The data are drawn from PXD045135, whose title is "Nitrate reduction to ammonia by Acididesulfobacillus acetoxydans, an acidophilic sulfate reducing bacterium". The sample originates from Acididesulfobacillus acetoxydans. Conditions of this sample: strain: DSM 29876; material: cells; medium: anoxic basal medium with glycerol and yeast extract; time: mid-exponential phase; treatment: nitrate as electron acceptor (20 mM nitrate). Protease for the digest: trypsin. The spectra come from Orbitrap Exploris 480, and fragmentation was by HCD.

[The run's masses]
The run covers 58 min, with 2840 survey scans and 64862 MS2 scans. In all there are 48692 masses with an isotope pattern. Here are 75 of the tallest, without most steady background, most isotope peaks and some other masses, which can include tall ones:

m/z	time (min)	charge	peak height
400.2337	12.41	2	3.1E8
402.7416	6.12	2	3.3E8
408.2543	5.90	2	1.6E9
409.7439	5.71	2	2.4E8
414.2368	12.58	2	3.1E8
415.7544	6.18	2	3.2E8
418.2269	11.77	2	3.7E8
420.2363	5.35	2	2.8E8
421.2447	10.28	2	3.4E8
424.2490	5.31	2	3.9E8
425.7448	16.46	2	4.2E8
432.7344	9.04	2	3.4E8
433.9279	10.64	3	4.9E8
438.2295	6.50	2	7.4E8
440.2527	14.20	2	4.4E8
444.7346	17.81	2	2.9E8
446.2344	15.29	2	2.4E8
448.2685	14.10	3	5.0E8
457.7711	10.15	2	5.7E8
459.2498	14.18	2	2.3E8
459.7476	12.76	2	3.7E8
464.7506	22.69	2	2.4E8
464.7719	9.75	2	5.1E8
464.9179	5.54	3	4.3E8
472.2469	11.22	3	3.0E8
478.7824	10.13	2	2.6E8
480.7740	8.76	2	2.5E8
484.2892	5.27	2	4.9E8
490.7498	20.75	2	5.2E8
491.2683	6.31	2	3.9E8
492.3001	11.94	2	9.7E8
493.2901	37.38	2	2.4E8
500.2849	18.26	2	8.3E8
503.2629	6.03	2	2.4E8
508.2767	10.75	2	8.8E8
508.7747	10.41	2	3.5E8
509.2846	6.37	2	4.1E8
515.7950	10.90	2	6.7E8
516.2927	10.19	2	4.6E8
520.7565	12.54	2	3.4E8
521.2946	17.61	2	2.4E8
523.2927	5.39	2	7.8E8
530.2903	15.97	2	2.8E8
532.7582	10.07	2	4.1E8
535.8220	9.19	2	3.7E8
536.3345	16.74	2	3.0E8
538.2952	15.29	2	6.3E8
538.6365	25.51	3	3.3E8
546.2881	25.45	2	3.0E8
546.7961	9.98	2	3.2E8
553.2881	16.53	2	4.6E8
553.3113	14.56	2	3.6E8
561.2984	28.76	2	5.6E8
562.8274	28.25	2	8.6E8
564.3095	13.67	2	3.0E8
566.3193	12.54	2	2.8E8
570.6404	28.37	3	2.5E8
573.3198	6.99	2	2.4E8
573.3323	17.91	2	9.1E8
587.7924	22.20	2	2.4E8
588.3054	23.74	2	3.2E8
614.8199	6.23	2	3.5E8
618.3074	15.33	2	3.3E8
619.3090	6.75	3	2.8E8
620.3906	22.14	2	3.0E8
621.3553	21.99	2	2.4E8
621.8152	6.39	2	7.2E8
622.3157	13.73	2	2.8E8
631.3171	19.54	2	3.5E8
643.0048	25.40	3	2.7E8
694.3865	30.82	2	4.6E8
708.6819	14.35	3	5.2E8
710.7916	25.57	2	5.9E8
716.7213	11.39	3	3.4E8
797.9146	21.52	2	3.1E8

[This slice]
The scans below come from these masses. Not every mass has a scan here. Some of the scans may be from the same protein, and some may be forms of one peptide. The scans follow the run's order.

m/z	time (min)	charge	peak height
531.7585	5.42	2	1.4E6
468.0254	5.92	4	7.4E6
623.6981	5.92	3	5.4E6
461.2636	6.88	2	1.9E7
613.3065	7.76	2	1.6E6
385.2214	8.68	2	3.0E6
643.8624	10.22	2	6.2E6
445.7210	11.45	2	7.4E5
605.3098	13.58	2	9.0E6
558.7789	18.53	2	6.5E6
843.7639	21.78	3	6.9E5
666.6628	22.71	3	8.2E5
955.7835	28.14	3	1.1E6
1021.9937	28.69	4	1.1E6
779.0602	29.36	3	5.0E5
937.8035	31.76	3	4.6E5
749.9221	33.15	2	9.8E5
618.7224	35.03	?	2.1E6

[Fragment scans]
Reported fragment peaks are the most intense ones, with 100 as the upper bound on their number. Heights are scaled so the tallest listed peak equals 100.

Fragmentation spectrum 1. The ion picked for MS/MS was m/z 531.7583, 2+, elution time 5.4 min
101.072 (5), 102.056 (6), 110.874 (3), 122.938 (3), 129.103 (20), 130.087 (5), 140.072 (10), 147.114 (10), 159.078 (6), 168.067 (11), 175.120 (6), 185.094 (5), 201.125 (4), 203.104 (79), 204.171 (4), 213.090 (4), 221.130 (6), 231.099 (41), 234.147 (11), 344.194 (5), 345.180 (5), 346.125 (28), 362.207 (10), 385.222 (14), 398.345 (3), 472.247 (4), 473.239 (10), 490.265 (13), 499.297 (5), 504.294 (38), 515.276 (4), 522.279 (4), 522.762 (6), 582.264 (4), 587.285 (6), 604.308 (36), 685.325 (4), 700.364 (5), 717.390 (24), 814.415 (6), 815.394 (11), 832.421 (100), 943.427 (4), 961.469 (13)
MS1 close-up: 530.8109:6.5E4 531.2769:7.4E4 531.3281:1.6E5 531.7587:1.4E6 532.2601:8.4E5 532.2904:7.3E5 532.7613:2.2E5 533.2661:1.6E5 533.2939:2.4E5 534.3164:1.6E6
First choice: TEDLNQQSK (prob. 99%)
Protein: Quinonprotein alcohol dehydrogenase-like superfamily (DEACI_2537, A0A8S0XXM2)
Peak identities:
Q immonium 101.07
E immonium 102.06
y1-18 129.10
y1-17 130.09
y1 147.11
a2 203.10
b2-18 213.09
b2 231.10
y2 234.15
y3-18 344.19
y3-17 345.18
b3 346.13
y3 362.21
y4-17 473.24
y4 490.27
precursor-18^2 522.76
y5-17 587.29
y5 604.31
y6-17 700.36
y6 717.39
y7-18 814.42
y7-17 815.39
y7 832.42
y8 961.47

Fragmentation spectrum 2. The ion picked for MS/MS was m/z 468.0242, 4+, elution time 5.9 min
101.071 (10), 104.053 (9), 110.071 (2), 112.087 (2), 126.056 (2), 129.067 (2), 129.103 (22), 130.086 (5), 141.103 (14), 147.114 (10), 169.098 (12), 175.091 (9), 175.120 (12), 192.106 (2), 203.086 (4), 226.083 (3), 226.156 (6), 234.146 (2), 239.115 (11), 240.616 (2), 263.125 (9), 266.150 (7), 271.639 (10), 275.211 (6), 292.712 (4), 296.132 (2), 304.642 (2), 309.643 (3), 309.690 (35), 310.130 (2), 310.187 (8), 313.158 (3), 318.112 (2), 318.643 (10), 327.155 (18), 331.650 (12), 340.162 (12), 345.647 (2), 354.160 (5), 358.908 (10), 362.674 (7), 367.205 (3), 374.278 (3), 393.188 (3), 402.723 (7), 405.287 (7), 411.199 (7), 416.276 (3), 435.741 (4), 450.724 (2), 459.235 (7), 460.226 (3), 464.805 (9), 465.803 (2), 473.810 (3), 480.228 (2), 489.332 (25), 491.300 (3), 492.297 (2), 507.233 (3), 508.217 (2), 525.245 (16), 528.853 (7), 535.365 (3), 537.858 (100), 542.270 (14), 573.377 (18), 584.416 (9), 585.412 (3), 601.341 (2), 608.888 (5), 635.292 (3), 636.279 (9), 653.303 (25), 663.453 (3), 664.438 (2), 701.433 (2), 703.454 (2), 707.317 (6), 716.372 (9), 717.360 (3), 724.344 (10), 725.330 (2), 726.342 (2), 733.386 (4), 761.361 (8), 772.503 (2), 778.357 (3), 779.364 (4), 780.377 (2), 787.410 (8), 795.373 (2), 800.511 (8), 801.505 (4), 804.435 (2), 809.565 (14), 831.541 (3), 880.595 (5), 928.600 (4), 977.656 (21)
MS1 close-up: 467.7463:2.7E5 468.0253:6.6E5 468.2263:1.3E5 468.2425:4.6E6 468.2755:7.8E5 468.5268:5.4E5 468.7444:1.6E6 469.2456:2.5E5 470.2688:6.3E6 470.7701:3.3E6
First choice: THTANQAAPPAPKPIVKK (prob. 99%)
Protein: Quinonprotein alcohol dehydrogenase-like superfamily (DEACI_2537, A0A8S0XXM2)
Peak identities:
Q immonium 101.07
H immonium 110.07
y1-18 129.10
y1-17 130.09
int(AP-28) 141.10
y1 147.11
int(AP) 169.10
int(PK) 226.16
b2 239.12
b5^2 263.13
int(APP) 266.15
y2 275.21
y5^2 292.71
b6-17^2 318.64
b6^2 327.16
b3 340.16
b7-17^2 354.16
y10^3 358.91
b7^2 362.67
y3 374.28
b4-18 393.19
y7^2 405.29
b4 411.20
y9^2 489.33
int(PPAPK) 491.30
b5-18 507.23
b5-17 508.22
b5 525.25
int(PKPIV) 535.37
y10^2 537.86
y11^2 573.38
y5 584.42
b6-18 635.29
b6-17 636.28
b6 653.30
b7-17 707.32
b7 724.34
b8-17 778.36
b8 795.37
y7 809.57
y8 880.60
y9 977.66

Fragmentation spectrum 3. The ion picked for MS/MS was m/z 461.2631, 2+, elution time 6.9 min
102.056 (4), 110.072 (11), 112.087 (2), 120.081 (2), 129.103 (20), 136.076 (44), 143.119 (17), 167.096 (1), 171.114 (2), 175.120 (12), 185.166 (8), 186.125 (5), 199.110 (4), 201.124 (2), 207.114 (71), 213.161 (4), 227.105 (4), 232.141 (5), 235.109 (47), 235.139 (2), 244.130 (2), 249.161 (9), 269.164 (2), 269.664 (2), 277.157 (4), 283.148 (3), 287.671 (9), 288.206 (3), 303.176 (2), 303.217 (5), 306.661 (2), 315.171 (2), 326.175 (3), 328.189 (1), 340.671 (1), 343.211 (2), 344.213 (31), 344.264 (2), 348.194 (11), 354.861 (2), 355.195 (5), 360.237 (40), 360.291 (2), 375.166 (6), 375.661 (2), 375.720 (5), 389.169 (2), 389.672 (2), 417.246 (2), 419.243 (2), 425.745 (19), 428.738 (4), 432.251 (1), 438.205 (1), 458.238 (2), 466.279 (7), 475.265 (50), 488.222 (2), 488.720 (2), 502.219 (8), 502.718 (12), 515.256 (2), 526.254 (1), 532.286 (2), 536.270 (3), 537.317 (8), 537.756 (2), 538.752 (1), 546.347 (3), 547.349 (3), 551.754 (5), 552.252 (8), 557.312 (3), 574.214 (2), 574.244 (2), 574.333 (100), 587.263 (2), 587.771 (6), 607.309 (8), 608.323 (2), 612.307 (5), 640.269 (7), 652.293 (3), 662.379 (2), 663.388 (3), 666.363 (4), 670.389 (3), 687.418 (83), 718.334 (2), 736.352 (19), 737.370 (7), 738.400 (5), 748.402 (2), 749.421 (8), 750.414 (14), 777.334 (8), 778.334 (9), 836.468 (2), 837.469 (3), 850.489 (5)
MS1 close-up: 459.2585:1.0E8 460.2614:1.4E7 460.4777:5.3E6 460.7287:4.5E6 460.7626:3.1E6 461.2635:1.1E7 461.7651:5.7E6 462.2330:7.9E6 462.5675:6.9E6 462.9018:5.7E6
First choice: AYIVDKGR (prob. 99%)
Protein: Quinonprotein alcohol dehydrogenase-like superfamily (DEACI_2537, A0A8S0XXM2)
Peak identities:
R-17 immonium 112.09
Y immonium 136.08
y1 175.12
int(IV-28) 185.17
int(KG) 186.13
a2 207.11
int(IV) 213.16
y2 232.14
b2 235.11
int(DK) 244.13
int(YI-28) 249.16
int(YI) 277.16
y5^2 287.67
int(IVD) 328.19
y3-17 343.21
y6^2 344.21
b3 348.19
y3 360.24
y7^2 425.75
y4-17 458.24
y4 475.27
y5-17 557.31
y5 574.33
y6-17 670.39
y6 687.42
y7 850.49

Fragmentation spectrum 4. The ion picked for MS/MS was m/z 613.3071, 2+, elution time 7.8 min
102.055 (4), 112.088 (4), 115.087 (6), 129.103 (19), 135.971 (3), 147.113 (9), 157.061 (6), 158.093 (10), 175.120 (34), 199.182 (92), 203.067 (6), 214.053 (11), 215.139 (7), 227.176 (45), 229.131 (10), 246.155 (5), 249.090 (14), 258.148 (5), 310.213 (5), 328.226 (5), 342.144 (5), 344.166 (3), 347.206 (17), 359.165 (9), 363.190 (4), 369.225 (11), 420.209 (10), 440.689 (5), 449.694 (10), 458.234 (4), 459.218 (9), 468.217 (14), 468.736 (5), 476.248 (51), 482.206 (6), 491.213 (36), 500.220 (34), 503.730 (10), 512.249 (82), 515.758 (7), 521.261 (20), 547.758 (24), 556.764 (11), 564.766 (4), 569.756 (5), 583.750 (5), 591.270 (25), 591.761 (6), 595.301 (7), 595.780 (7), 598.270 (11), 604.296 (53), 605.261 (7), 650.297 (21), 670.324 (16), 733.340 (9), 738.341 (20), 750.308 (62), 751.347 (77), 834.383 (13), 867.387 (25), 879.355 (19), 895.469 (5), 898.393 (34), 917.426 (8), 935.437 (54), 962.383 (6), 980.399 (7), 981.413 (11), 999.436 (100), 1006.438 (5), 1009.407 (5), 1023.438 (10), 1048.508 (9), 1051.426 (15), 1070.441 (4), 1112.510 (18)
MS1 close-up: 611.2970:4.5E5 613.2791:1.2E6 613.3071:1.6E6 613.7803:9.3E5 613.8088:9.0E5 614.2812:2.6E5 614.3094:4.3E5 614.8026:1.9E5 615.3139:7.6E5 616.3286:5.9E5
First choice: ILTM[Oxidation]TETGSEK (prob. 99%)
Protein: Quinonprotein alcohol dehydrogenase-like superfamily (DEACI_2537, A0A8S0XXM2)
Peak identities:
E immonium 102.06
y1-18 129.10
y1 147.11
a2 199.18
int(LT) 215.14
b2 227.18
int(TM[Oxidation]) 249.09
y2-18 258.15
b3-18 310.21
b3 328.23
y3 363.19
y4 420.21
y8-18^2 440.69
y8^2 449.69
y9-18^2 491.21
y9^2 500.22
y5 521.26
y10-18^2 547.76
y10^2 556.76
precursor-18^2 604.30
y6 650.30
y7-18 733.34
y7 751.35
y8-64 834.38
y8 898.39
y9-64 935.44
y9-18 981.41
y9 999.44
y10 1112.51
Looks chimeric with: SDREFDETAR (2+, m/z 613.28): y1 175.12, b2 203.07, y2 246.16, y3 347.21, y4 476.25, y6 738.34, b6 750.31, y7 867.39, b7 879.36, b8 980.40

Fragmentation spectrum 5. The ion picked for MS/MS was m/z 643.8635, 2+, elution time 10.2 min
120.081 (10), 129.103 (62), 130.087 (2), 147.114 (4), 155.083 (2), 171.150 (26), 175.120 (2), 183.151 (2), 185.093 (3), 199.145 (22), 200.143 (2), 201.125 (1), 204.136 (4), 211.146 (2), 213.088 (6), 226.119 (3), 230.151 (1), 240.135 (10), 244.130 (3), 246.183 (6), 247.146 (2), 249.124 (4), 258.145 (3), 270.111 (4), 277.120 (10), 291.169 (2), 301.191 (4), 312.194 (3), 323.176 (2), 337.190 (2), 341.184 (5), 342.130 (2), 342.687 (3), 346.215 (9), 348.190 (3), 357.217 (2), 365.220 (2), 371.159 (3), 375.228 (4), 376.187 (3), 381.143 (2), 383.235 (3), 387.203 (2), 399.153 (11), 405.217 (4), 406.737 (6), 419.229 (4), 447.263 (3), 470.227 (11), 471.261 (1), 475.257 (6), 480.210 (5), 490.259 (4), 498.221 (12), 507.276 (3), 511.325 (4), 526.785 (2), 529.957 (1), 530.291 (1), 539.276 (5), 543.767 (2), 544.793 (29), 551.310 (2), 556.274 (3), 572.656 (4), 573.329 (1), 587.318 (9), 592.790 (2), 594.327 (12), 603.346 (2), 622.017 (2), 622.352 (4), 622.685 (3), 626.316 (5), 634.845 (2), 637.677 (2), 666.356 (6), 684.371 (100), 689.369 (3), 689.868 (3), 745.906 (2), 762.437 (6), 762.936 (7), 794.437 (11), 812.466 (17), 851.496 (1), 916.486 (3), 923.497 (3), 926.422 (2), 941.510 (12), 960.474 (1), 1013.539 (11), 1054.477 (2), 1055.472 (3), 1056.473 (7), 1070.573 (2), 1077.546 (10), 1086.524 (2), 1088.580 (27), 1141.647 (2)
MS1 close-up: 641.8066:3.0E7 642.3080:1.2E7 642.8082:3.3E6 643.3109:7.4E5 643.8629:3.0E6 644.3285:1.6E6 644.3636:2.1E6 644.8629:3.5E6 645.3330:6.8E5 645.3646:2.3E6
First choice: VVFEKPPAAGSGK (prob. 99%)
Protein: Quinonprotein alcohol dehydrogenase-like superfamily (DEACI_2537, A0A8S0XXM2)
Peak identities:
F immonium 120.08
y1-18 129.10
y1-17 130.09
y1 147.11
a2 171.15
b2 199.15
y2 204.14
int(EK-28) 230.15
int(PAA) 240.14
int(VF) 247.15
int(FE-28) 249.12
int(EK) 258.15
int(FE) 277.12
y3 291.17
int(PPAA) 337.19
y8^2 342.69
b3 346.22
y4 348.19
int(VFE) 376.19
int(FEK-18) 387.20
int(FEK) 405.22
y9^2 406.74
y5 419.23
a4 447.26
y10^2 471.26
b4 475.26
y6 490.26
y11^2 544.79
y7 587.32
y12^2 594.33
y8-18 666.36
y8 684.37
y9 812.47
y10-18 923.50
y10 941.51
y11-18 1070.57
y11 1088.58

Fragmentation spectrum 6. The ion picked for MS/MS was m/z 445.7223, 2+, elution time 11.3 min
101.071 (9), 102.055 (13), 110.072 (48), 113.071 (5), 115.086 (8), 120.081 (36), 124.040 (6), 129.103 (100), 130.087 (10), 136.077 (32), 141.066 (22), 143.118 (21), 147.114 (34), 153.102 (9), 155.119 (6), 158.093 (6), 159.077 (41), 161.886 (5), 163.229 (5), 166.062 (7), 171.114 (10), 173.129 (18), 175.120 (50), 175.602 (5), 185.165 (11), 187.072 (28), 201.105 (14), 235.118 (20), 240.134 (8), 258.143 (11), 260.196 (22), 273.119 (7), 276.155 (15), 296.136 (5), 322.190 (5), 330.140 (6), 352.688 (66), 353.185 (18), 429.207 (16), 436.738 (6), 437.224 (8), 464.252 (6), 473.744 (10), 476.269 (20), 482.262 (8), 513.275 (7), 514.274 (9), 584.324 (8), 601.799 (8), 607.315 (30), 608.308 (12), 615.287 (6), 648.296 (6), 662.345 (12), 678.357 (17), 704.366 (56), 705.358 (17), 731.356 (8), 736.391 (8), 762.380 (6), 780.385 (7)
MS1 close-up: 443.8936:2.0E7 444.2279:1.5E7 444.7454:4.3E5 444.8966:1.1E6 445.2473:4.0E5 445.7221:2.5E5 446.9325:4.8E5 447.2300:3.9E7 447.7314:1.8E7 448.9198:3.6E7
First choice: GEPMSELK (prob. 85%)
Protein: Uncharacterized protein (DEACI_1016, A0A8S0VW31)
Peak identities:
E immonium 102.06
y1-18 129.10
y1-17 130.09
y1 147.11
a2 159.08
b2 187.07
y2 260.20
y6^2 352.69
y4 476.27
y5 607.32
y6 704.37

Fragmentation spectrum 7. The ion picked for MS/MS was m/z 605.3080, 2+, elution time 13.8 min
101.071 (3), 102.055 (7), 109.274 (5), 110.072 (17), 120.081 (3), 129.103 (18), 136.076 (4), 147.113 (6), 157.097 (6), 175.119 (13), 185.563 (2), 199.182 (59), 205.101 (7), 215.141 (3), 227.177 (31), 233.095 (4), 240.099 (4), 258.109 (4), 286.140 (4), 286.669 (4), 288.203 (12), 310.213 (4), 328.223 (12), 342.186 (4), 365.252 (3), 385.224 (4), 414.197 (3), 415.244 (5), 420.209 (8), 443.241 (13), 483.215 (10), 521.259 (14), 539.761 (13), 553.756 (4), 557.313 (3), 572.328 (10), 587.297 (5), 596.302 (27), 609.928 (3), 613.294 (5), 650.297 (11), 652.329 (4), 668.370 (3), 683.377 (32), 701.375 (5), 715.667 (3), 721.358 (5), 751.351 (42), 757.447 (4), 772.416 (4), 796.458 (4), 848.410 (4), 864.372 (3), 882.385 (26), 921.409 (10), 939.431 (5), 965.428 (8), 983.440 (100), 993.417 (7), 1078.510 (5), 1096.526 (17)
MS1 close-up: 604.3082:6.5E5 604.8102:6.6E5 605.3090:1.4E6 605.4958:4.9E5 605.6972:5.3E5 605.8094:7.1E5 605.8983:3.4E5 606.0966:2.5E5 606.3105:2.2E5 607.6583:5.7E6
Relative to scan 4, the neutral mass is about 16.00 Da lighter. The peaks in common include scan 4's b2, b3, y1, y4, y5, y6 and y7. Shifted by that mass: scan 4's y8 to 882.39, y9 to 983.44, y10 to 1096.53.
First choice: ILTMTETGSEK (prob. 99%)
Protein: Quinonprotein alcohol dehydrogenase-like superfamily (DEACI_2537, A0A8S0XXM2)
Peak identities:
E immonium 102.06
y1-18 129.10
y1 147.11
a2 199.18
int(TM-28) 205.10
int(LT) 215.14
b2 227.18
int(TM) 233.10
b3-18 310.21
b3 328.22
y4 420.21
y9-18^2 483.22
y5 521.26
y10-18^2 539.76
precursor-18^2 596.30
y6 650.30
y7 751.35
y8-18 864.37
y8 882.39
y9-18 965.43
y9 983.44
y10-18 1078.51
y10 1096.53
Looks chimeric with: RAGSAPKDQAQDQETHGGATSSAAEHFLR (5+, m/z 605.50): y1 175.12, y2 288.20, b5 443.24, y4 572.33, y5 701.38, y6 772.42

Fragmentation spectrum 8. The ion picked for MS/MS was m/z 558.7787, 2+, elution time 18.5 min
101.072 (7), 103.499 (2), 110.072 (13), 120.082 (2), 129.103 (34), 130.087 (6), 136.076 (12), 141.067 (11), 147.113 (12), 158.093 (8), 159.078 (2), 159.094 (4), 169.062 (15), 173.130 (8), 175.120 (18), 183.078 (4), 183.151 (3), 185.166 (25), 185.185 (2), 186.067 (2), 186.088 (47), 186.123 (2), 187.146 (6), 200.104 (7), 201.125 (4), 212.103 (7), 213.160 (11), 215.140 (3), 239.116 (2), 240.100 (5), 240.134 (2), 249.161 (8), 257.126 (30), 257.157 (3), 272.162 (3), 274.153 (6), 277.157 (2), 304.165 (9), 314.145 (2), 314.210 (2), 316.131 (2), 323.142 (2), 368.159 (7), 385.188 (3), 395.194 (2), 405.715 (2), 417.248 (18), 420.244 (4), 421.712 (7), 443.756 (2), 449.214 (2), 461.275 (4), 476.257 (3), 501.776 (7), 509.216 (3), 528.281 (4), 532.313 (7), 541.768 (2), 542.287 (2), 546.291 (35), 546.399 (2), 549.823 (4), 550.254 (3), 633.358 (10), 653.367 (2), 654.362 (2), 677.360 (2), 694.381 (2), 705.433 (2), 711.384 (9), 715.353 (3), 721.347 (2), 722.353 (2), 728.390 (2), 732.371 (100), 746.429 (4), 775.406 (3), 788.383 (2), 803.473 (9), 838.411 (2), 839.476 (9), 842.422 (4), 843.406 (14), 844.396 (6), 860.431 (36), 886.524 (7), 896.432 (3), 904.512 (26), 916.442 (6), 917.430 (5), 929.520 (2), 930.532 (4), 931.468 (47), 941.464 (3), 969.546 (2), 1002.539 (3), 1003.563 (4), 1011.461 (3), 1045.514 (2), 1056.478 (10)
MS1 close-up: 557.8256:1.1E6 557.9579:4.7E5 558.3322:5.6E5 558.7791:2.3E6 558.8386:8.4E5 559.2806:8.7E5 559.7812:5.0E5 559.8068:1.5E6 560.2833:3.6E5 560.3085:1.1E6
First choice: ANAQWELER (prob. 99%)
Protein: Mechanosensitive ion channel (DEACI_0421, A0A8S0VVM3)
Peak identities:
Q immonium 101.07
a2 158.09
W immonium 159.09
b2-17 169.06
y1 175.12
b2 186.09
int(AQ) 200.10
b3-18 239.12
b3-17 240.10
b3 257.13
y2 304.17
int(WE) 316.13
b4-17 368.16
b4 385.19
y3 417.25
y6-18^2 421.71
y4-18 528.28
y4 546.29
y5 732.37
y6-18 842.42
y6-17 843.41
y6 860.43
y7 931.47
y8 1045.51
Looks chimeric with: LVTGLTASGVAK (2+, m/z 558.84): y1 147.11, b2 213.16, b3 314.21, y5 461.28, y6 532.31, y7 633.36, y10 904.51

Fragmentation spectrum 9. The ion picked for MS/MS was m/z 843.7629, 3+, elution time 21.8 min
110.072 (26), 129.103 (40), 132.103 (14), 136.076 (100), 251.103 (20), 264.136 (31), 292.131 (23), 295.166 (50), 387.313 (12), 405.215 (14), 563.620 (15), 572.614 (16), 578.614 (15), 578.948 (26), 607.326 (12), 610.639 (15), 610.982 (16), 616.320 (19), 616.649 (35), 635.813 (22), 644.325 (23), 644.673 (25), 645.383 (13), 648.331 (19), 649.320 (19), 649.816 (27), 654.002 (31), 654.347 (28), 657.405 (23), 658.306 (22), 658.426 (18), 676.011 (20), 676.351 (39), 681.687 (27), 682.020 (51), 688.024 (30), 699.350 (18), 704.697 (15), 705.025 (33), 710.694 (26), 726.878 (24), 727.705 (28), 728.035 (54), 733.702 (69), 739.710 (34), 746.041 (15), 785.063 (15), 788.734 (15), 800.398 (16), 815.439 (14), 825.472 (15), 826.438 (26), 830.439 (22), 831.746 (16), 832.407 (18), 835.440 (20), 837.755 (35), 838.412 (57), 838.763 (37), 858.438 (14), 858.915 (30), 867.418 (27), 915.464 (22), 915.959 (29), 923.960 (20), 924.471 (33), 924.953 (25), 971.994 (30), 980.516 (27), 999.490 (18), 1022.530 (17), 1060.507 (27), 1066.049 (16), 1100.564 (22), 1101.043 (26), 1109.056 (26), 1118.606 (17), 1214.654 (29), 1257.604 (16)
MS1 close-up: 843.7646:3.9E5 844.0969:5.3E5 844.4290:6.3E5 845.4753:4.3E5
First choice: QYIKGKDEDTHPSPHLLTSSYL (prob. 90%)
Protein: Uncharacterized protein (DEACI_1016, A0A8S0VW31)
Peak identities:
H immonium 110.07
y1 132.10
Y immonium 136.08
a2 264.14
b2 292.13
y2 295.17
b3 405.22
b11-18^2 649.32
b11-17^2 649.82
y12^2 676.35
y13^2 726.88
b7-18 815.44
precursor-18^3 837.76
b15-17^2 858.92
b15^2 867.42
b16^2 923.96
b17-17^2 971.99
b17^2 980.52
b9-17 1060.51
b20-18^2 1109.06
y11 1214.65

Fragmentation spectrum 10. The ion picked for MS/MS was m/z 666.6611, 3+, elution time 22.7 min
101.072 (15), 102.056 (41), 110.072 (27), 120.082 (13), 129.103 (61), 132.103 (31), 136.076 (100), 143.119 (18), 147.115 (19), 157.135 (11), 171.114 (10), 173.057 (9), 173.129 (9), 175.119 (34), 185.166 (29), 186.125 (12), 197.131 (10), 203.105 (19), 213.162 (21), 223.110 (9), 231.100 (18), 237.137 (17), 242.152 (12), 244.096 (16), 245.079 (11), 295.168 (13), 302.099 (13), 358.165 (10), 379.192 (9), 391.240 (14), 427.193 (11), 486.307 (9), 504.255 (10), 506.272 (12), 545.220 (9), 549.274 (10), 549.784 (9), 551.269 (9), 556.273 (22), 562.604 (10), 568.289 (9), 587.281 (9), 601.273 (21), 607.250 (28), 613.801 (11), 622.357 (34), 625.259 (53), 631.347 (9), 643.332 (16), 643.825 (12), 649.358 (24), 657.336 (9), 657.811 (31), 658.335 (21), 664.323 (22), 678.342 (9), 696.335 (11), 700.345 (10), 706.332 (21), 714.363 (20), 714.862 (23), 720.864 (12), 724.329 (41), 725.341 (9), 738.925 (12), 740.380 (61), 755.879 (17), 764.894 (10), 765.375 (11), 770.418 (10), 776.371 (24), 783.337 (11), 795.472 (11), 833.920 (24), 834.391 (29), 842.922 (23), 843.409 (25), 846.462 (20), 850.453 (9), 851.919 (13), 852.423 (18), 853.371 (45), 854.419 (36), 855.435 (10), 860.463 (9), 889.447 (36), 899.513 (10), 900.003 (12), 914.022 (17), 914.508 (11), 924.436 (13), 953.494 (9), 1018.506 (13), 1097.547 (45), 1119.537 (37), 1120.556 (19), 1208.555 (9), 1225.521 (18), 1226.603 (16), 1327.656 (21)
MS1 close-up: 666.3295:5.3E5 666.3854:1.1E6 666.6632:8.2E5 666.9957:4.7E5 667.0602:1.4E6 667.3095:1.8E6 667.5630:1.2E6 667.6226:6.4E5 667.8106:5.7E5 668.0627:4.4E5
First choice: GKDEDTHPSPHLLTSSYL via the M+1 peak (prob. 75%)
Protein: Uncharacterized protein (DEACI_1016, A0A8S0VW31), if the peptide is right
Peak identities:
E immonium 102.06
H immonium 110.07
y1 132.10
Y immonium 136.08
b2 186.13
y2 295.17
b5 545.22
b11^2 601.27
b12^2 657.81
b13^2 714.36
b13^2 M+1 714.86
b14-18^2 755.88
b14^2 764.89
b7 783.34
b16-18^2 842.92
b16-17^2 843.41
b16^2 851.92
b16^2 M+1 852.42
b17-18^2 924.44

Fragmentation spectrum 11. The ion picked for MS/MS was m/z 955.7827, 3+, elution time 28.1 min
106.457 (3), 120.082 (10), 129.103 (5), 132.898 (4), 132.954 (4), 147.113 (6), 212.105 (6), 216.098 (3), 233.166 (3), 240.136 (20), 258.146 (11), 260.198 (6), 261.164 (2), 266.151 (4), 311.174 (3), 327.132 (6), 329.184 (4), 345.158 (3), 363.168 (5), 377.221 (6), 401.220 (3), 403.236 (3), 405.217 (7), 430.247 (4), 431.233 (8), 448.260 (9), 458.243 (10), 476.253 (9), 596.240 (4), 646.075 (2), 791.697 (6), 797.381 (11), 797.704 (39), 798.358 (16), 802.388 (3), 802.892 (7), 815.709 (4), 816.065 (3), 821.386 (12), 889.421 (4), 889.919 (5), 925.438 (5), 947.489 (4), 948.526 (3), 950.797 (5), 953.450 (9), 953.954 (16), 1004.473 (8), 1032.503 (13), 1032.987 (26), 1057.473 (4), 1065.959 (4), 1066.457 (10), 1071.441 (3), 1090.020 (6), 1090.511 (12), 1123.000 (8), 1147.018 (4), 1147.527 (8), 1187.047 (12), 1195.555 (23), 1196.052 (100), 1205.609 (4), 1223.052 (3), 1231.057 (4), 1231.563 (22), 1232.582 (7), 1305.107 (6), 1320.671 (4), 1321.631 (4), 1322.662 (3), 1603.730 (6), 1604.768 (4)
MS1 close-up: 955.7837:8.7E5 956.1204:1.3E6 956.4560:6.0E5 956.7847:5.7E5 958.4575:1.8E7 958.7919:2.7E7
First choice: GSLFAPNDGTGASSPADDEEGRTMLEIK (prob. 90%)
Protein: Uncharacterized protein (DEACI_1016, A0A8S0VW31)
Peak identities:
F immonium 120.08
y1-18 129.10
y1 147.11
int(GTG) 216.10
b3-18 240.14
b3 258.15
y2 260.20
int(PND) 327.13
a4 377.22
b4 405.22
a5 448.26
b5-18 458.24
b5 476.25
b8 802.39
y16^2 889.42
y16^2 M+1 889.92
y18^2 953.45
y18^2 M+1 953.95
b22-18^2 1057.47
b22^2 1066.46
y22^2 1147.02
y22^2 M+1 1147.53
y23-17^2 1187.05
y23^2 1195.56
y10 1205.61
y24^2 1231.06
y11 1320.67

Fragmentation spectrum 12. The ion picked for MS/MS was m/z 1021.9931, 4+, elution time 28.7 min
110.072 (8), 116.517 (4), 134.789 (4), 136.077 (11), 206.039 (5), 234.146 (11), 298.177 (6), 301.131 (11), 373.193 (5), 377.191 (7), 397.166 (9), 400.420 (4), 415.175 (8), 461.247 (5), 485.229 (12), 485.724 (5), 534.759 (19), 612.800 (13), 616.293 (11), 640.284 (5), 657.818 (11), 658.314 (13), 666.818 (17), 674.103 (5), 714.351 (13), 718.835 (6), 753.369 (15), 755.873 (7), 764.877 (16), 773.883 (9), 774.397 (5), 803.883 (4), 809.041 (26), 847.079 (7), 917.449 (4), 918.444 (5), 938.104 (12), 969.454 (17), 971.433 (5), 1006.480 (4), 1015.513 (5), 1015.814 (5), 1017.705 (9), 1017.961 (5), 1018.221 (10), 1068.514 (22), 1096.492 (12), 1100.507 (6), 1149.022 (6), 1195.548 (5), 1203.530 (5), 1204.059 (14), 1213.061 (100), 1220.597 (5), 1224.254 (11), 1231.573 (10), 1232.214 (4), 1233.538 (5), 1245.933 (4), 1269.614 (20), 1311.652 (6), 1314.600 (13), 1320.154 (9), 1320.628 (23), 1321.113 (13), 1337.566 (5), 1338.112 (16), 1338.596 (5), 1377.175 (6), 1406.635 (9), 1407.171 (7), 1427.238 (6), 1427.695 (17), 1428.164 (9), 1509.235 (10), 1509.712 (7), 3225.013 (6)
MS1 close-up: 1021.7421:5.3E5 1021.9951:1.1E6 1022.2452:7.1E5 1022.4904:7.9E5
First choice: HYNPQLTDVYTLTLPESTDKTTEPDDRFNETLDSK via the M+1 peak (prob. 65%)
Protein: Quinonprotein alcohol dehydrogenase-like superfamily (DEACI_2537, A0A8S0XXM2), if the peptide is right
Peak identities:
H immonium 110.07
Y immonium 136.08
y2 234.15
b2 301.13
b6^2 377.19
b3-18 397.17
b3 415.18
b8^2 485.23
b9^2 534.76
y10^2 612.80
b10^2 616.29
b5 640.28
b11-18^2 657.82
b11-18^2 M+1 658.31
b11^2 666.82
b12-18^2 714.35
y12^2 718.84
b6 753.37
b13-18^2 764.88
b13^2 773.88
y21^3 809.04
b8 969.45
b9 1068.51
y21-18^2 1204.06
y21^2 1213.06
b10 1231.57
b32^3 1245.93
y22^2 1269.61
b12-18 1427.70

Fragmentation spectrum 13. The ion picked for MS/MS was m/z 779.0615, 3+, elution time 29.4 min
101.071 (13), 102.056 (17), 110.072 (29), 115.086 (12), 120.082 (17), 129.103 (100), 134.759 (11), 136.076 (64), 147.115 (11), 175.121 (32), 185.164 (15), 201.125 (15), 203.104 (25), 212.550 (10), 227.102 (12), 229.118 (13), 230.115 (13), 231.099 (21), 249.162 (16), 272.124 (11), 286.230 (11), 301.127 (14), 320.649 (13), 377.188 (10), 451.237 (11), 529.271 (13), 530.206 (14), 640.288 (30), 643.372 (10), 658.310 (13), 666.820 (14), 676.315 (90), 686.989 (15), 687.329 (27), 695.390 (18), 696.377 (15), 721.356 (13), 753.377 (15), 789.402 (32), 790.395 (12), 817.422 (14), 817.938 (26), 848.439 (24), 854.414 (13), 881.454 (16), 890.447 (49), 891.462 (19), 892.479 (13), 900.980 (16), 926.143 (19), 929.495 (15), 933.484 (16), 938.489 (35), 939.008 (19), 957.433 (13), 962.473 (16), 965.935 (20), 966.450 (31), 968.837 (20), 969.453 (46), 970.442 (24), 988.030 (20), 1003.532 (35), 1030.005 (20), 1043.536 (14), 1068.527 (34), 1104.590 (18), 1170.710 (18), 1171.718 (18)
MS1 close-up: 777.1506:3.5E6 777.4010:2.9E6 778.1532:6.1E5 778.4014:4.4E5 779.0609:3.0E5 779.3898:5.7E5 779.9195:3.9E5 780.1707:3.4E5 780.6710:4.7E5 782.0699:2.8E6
First choice: HYNPQLTDVYTLTLPESTDK (prob. 99%)
Protein: Quinonprotein alcohol dehydrogenase-like superfamily (DEACI_2537, A0A8S0XXM2)
Peak identities:
Q immonium 101.07
E immonium 102.06
H immonium 110.07
y1-18 129.10
Y immonium 136.08
y1 147.12
b2 301.13
b5^2 320.65
b6^2 377.19
b5 640.29
y6-18 658.31
b11^2 666.82
y6 676.32
b6 753.38
y7 789.40
y15^2 848.44
b7 854.41
y8 890.45
b8 969.45
y9 1003.53
b9 1068.53
y10 1104.59

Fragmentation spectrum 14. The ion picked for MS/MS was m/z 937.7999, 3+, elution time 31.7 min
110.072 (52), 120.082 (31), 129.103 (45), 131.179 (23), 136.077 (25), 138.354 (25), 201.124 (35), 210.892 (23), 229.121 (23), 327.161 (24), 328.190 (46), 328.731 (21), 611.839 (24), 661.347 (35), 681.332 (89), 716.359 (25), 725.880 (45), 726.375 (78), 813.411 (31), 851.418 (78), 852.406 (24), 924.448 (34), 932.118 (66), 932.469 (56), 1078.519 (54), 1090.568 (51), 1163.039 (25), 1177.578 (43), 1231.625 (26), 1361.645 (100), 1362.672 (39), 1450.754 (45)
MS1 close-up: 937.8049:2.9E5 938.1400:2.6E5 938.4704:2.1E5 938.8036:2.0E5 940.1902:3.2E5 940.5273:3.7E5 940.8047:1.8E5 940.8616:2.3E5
First choice: IDVMKELQHLNEPGENISNMTVSGR (prob. 90%)
Protein: Quinonprotein alcohol dehydrogenase-like superfamily (DEACI_2537, A0A8S0XXM2)
Peak identities:
H immonium 110.07
a2 201.12
b2 229.12
b3 328.19
b11^2 661.35
y13^2 681.33
b6 716.36
b12^2 725.88
b12^2 M+1 726.38
y8 851.42
b16^2 924.45
precursor-17^3 932.12
y10 1078.52
y13 1361.65
b12 1450.75

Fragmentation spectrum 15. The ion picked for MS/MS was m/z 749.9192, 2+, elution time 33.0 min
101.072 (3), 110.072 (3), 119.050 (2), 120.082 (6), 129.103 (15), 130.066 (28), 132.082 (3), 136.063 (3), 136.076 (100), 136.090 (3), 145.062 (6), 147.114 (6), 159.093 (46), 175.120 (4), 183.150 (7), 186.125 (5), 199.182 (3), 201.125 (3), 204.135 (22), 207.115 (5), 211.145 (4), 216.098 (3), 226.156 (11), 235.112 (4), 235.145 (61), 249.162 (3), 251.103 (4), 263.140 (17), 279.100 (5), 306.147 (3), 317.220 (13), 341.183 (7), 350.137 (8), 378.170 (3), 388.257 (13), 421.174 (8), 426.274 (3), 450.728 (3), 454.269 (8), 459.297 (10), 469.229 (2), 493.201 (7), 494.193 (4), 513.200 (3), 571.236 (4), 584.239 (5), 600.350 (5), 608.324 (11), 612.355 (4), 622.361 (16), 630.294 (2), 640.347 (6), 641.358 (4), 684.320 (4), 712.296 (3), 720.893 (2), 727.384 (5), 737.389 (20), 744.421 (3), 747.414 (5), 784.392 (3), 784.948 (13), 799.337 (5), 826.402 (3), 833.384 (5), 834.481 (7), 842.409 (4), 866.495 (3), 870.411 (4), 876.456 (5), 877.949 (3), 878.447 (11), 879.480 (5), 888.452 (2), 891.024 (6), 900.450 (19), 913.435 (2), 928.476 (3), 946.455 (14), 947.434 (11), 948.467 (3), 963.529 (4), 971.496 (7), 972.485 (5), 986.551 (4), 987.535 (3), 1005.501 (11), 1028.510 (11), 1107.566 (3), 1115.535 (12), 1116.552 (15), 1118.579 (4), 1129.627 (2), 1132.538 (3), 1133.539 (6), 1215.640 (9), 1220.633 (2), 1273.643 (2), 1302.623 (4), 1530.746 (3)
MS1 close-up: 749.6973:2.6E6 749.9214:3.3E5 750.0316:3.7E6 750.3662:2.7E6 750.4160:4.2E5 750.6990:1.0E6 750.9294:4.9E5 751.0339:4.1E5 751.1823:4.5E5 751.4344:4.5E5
First choice: LGIPIEEFGPTAVR (prob. 90%)
Protein: Activator of (R)-2-hydroxyglutaryl-CoA dehydratase (DEACI_2555, A0A8S0XY60)
Peak identities:
F immonium 120.08
y1 175.12
y6 600.35
y11^2 608.32
y7 747.41
y8 876.46
y9 1005.50
y10 1118.58
y11 1215.64
Looks chimeric with: YVDDPKDLWSGAYDYAAIGK (3+, m/z 749.70): y1 147.11, y2 204.14, b2 263.14, y3 317.22, b3 378.17, y4 388.26, y6 622.36, y7 737.39, y8 900.45, b8 946.46, y10 1028.51, y11 1115.54, b9 1132.54

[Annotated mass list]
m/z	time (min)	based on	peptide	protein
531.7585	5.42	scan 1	TEDLNQQSK	Quinonprotein alcohol dehydrogenase-like superfamily (A0A8S0XXM2)
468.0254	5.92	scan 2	THTANQAAPPAPKPIVKK	Quinonprotein alcohol dehydrogenase-like superfamily (A0A8S0XXM2)
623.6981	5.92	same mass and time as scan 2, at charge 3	THTANQAAPPAPKPIVKK	Quinonprotein alcohol dehydrogenase-like superfamily (A0A8S0XXM2)
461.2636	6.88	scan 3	AYIVDKGR	Quinonprotein alcohol dehydrogenase-like superfamily (A0A8S0XXM2)
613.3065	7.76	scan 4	ILTM[Oxidation]TETGSEK	Quinonprotein alcohol dehydrogenase-like superfamily (A0A8S0XXM2)
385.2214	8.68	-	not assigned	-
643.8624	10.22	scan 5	VVFEKPPAAGSGK	Quinonprotein alcohol dehydrogenase-like superfamily (A0A8S0XXM2)
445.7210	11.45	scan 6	GEPMSELK	Uncharacterized protein (A0A8S0VW31)
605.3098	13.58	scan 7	ILTMTETGSEK	Quinonprotein alcohol dehydrogenase-like superfamily (A0A8S0XXM2)
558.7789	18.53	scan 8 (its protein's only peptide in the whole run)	ANAQWELER	Mechanosensitive ion channel (A0A8S0VVM3) (rests on one peptide)
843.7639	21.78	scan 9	QYIKGKDEDTHPSPHLLTSSYL	Uncharacterized protein (A0A8S0VW31)
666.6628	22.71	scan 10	GKDEDTHPSPHLLTSSYL via the M+1 peak (uncertain)	Uncharacterized protein (A0A8S0VW31), if the peptide is right
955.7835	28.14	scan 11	GSLFAPNDGTGASSPADDEEGRTMLEIK	Uncharacterized protein (A0A8S0VW31)
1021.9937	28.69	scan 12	HYNPQLTDVYTLTLPESTDKTTEPDDRFNETLDSK via the M+1 peak (uncertain)	Quinonprotein alcohol dehydrogenase-like superfamily (A0A8S0XXM2), if the peptide is right
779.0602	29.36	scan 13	HYNPQLTDVYTLTLPESTDK	Quinonprotein alcohol dehydrogenase-like superfamily (A0A8S0XXM2)
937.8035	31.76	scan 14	IDVMKELQHLNEPGENISNMTVSGR	Quinonprotein alcohol dehydrogenase-like superfamily (A0A8S0XXM2)
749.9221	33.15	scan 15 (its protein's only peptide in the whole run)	LGIPIEEFGPTAVR	Activator of (R)-2-hydroxyglutaryl-CoA dehydratase (A0A8S0XY60) (rests on one peptide)
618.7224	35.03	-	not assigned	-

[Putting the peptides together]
- Scans 1, 2, 3, 4, 5, 7, 13 and 14: 7 peptides of Quinonprotein alcohol dehydrogenase-like superfamily (DEACI_2537, A0A8S0XXM2). These scans cover residues 86-98, 167-175, 188-225, 275-299, 358-368 and 404-411 of its 450 residues. Scan 12 may belong here too.
- Scans 6, 9 and 11: 3 peptides of Uncharacterized protein (DEACI_1016, A0A8S0VW31). These scans cover residues 7-34, 81-88 and 98-119 of its 119 residues. Scan 10 may belong here too.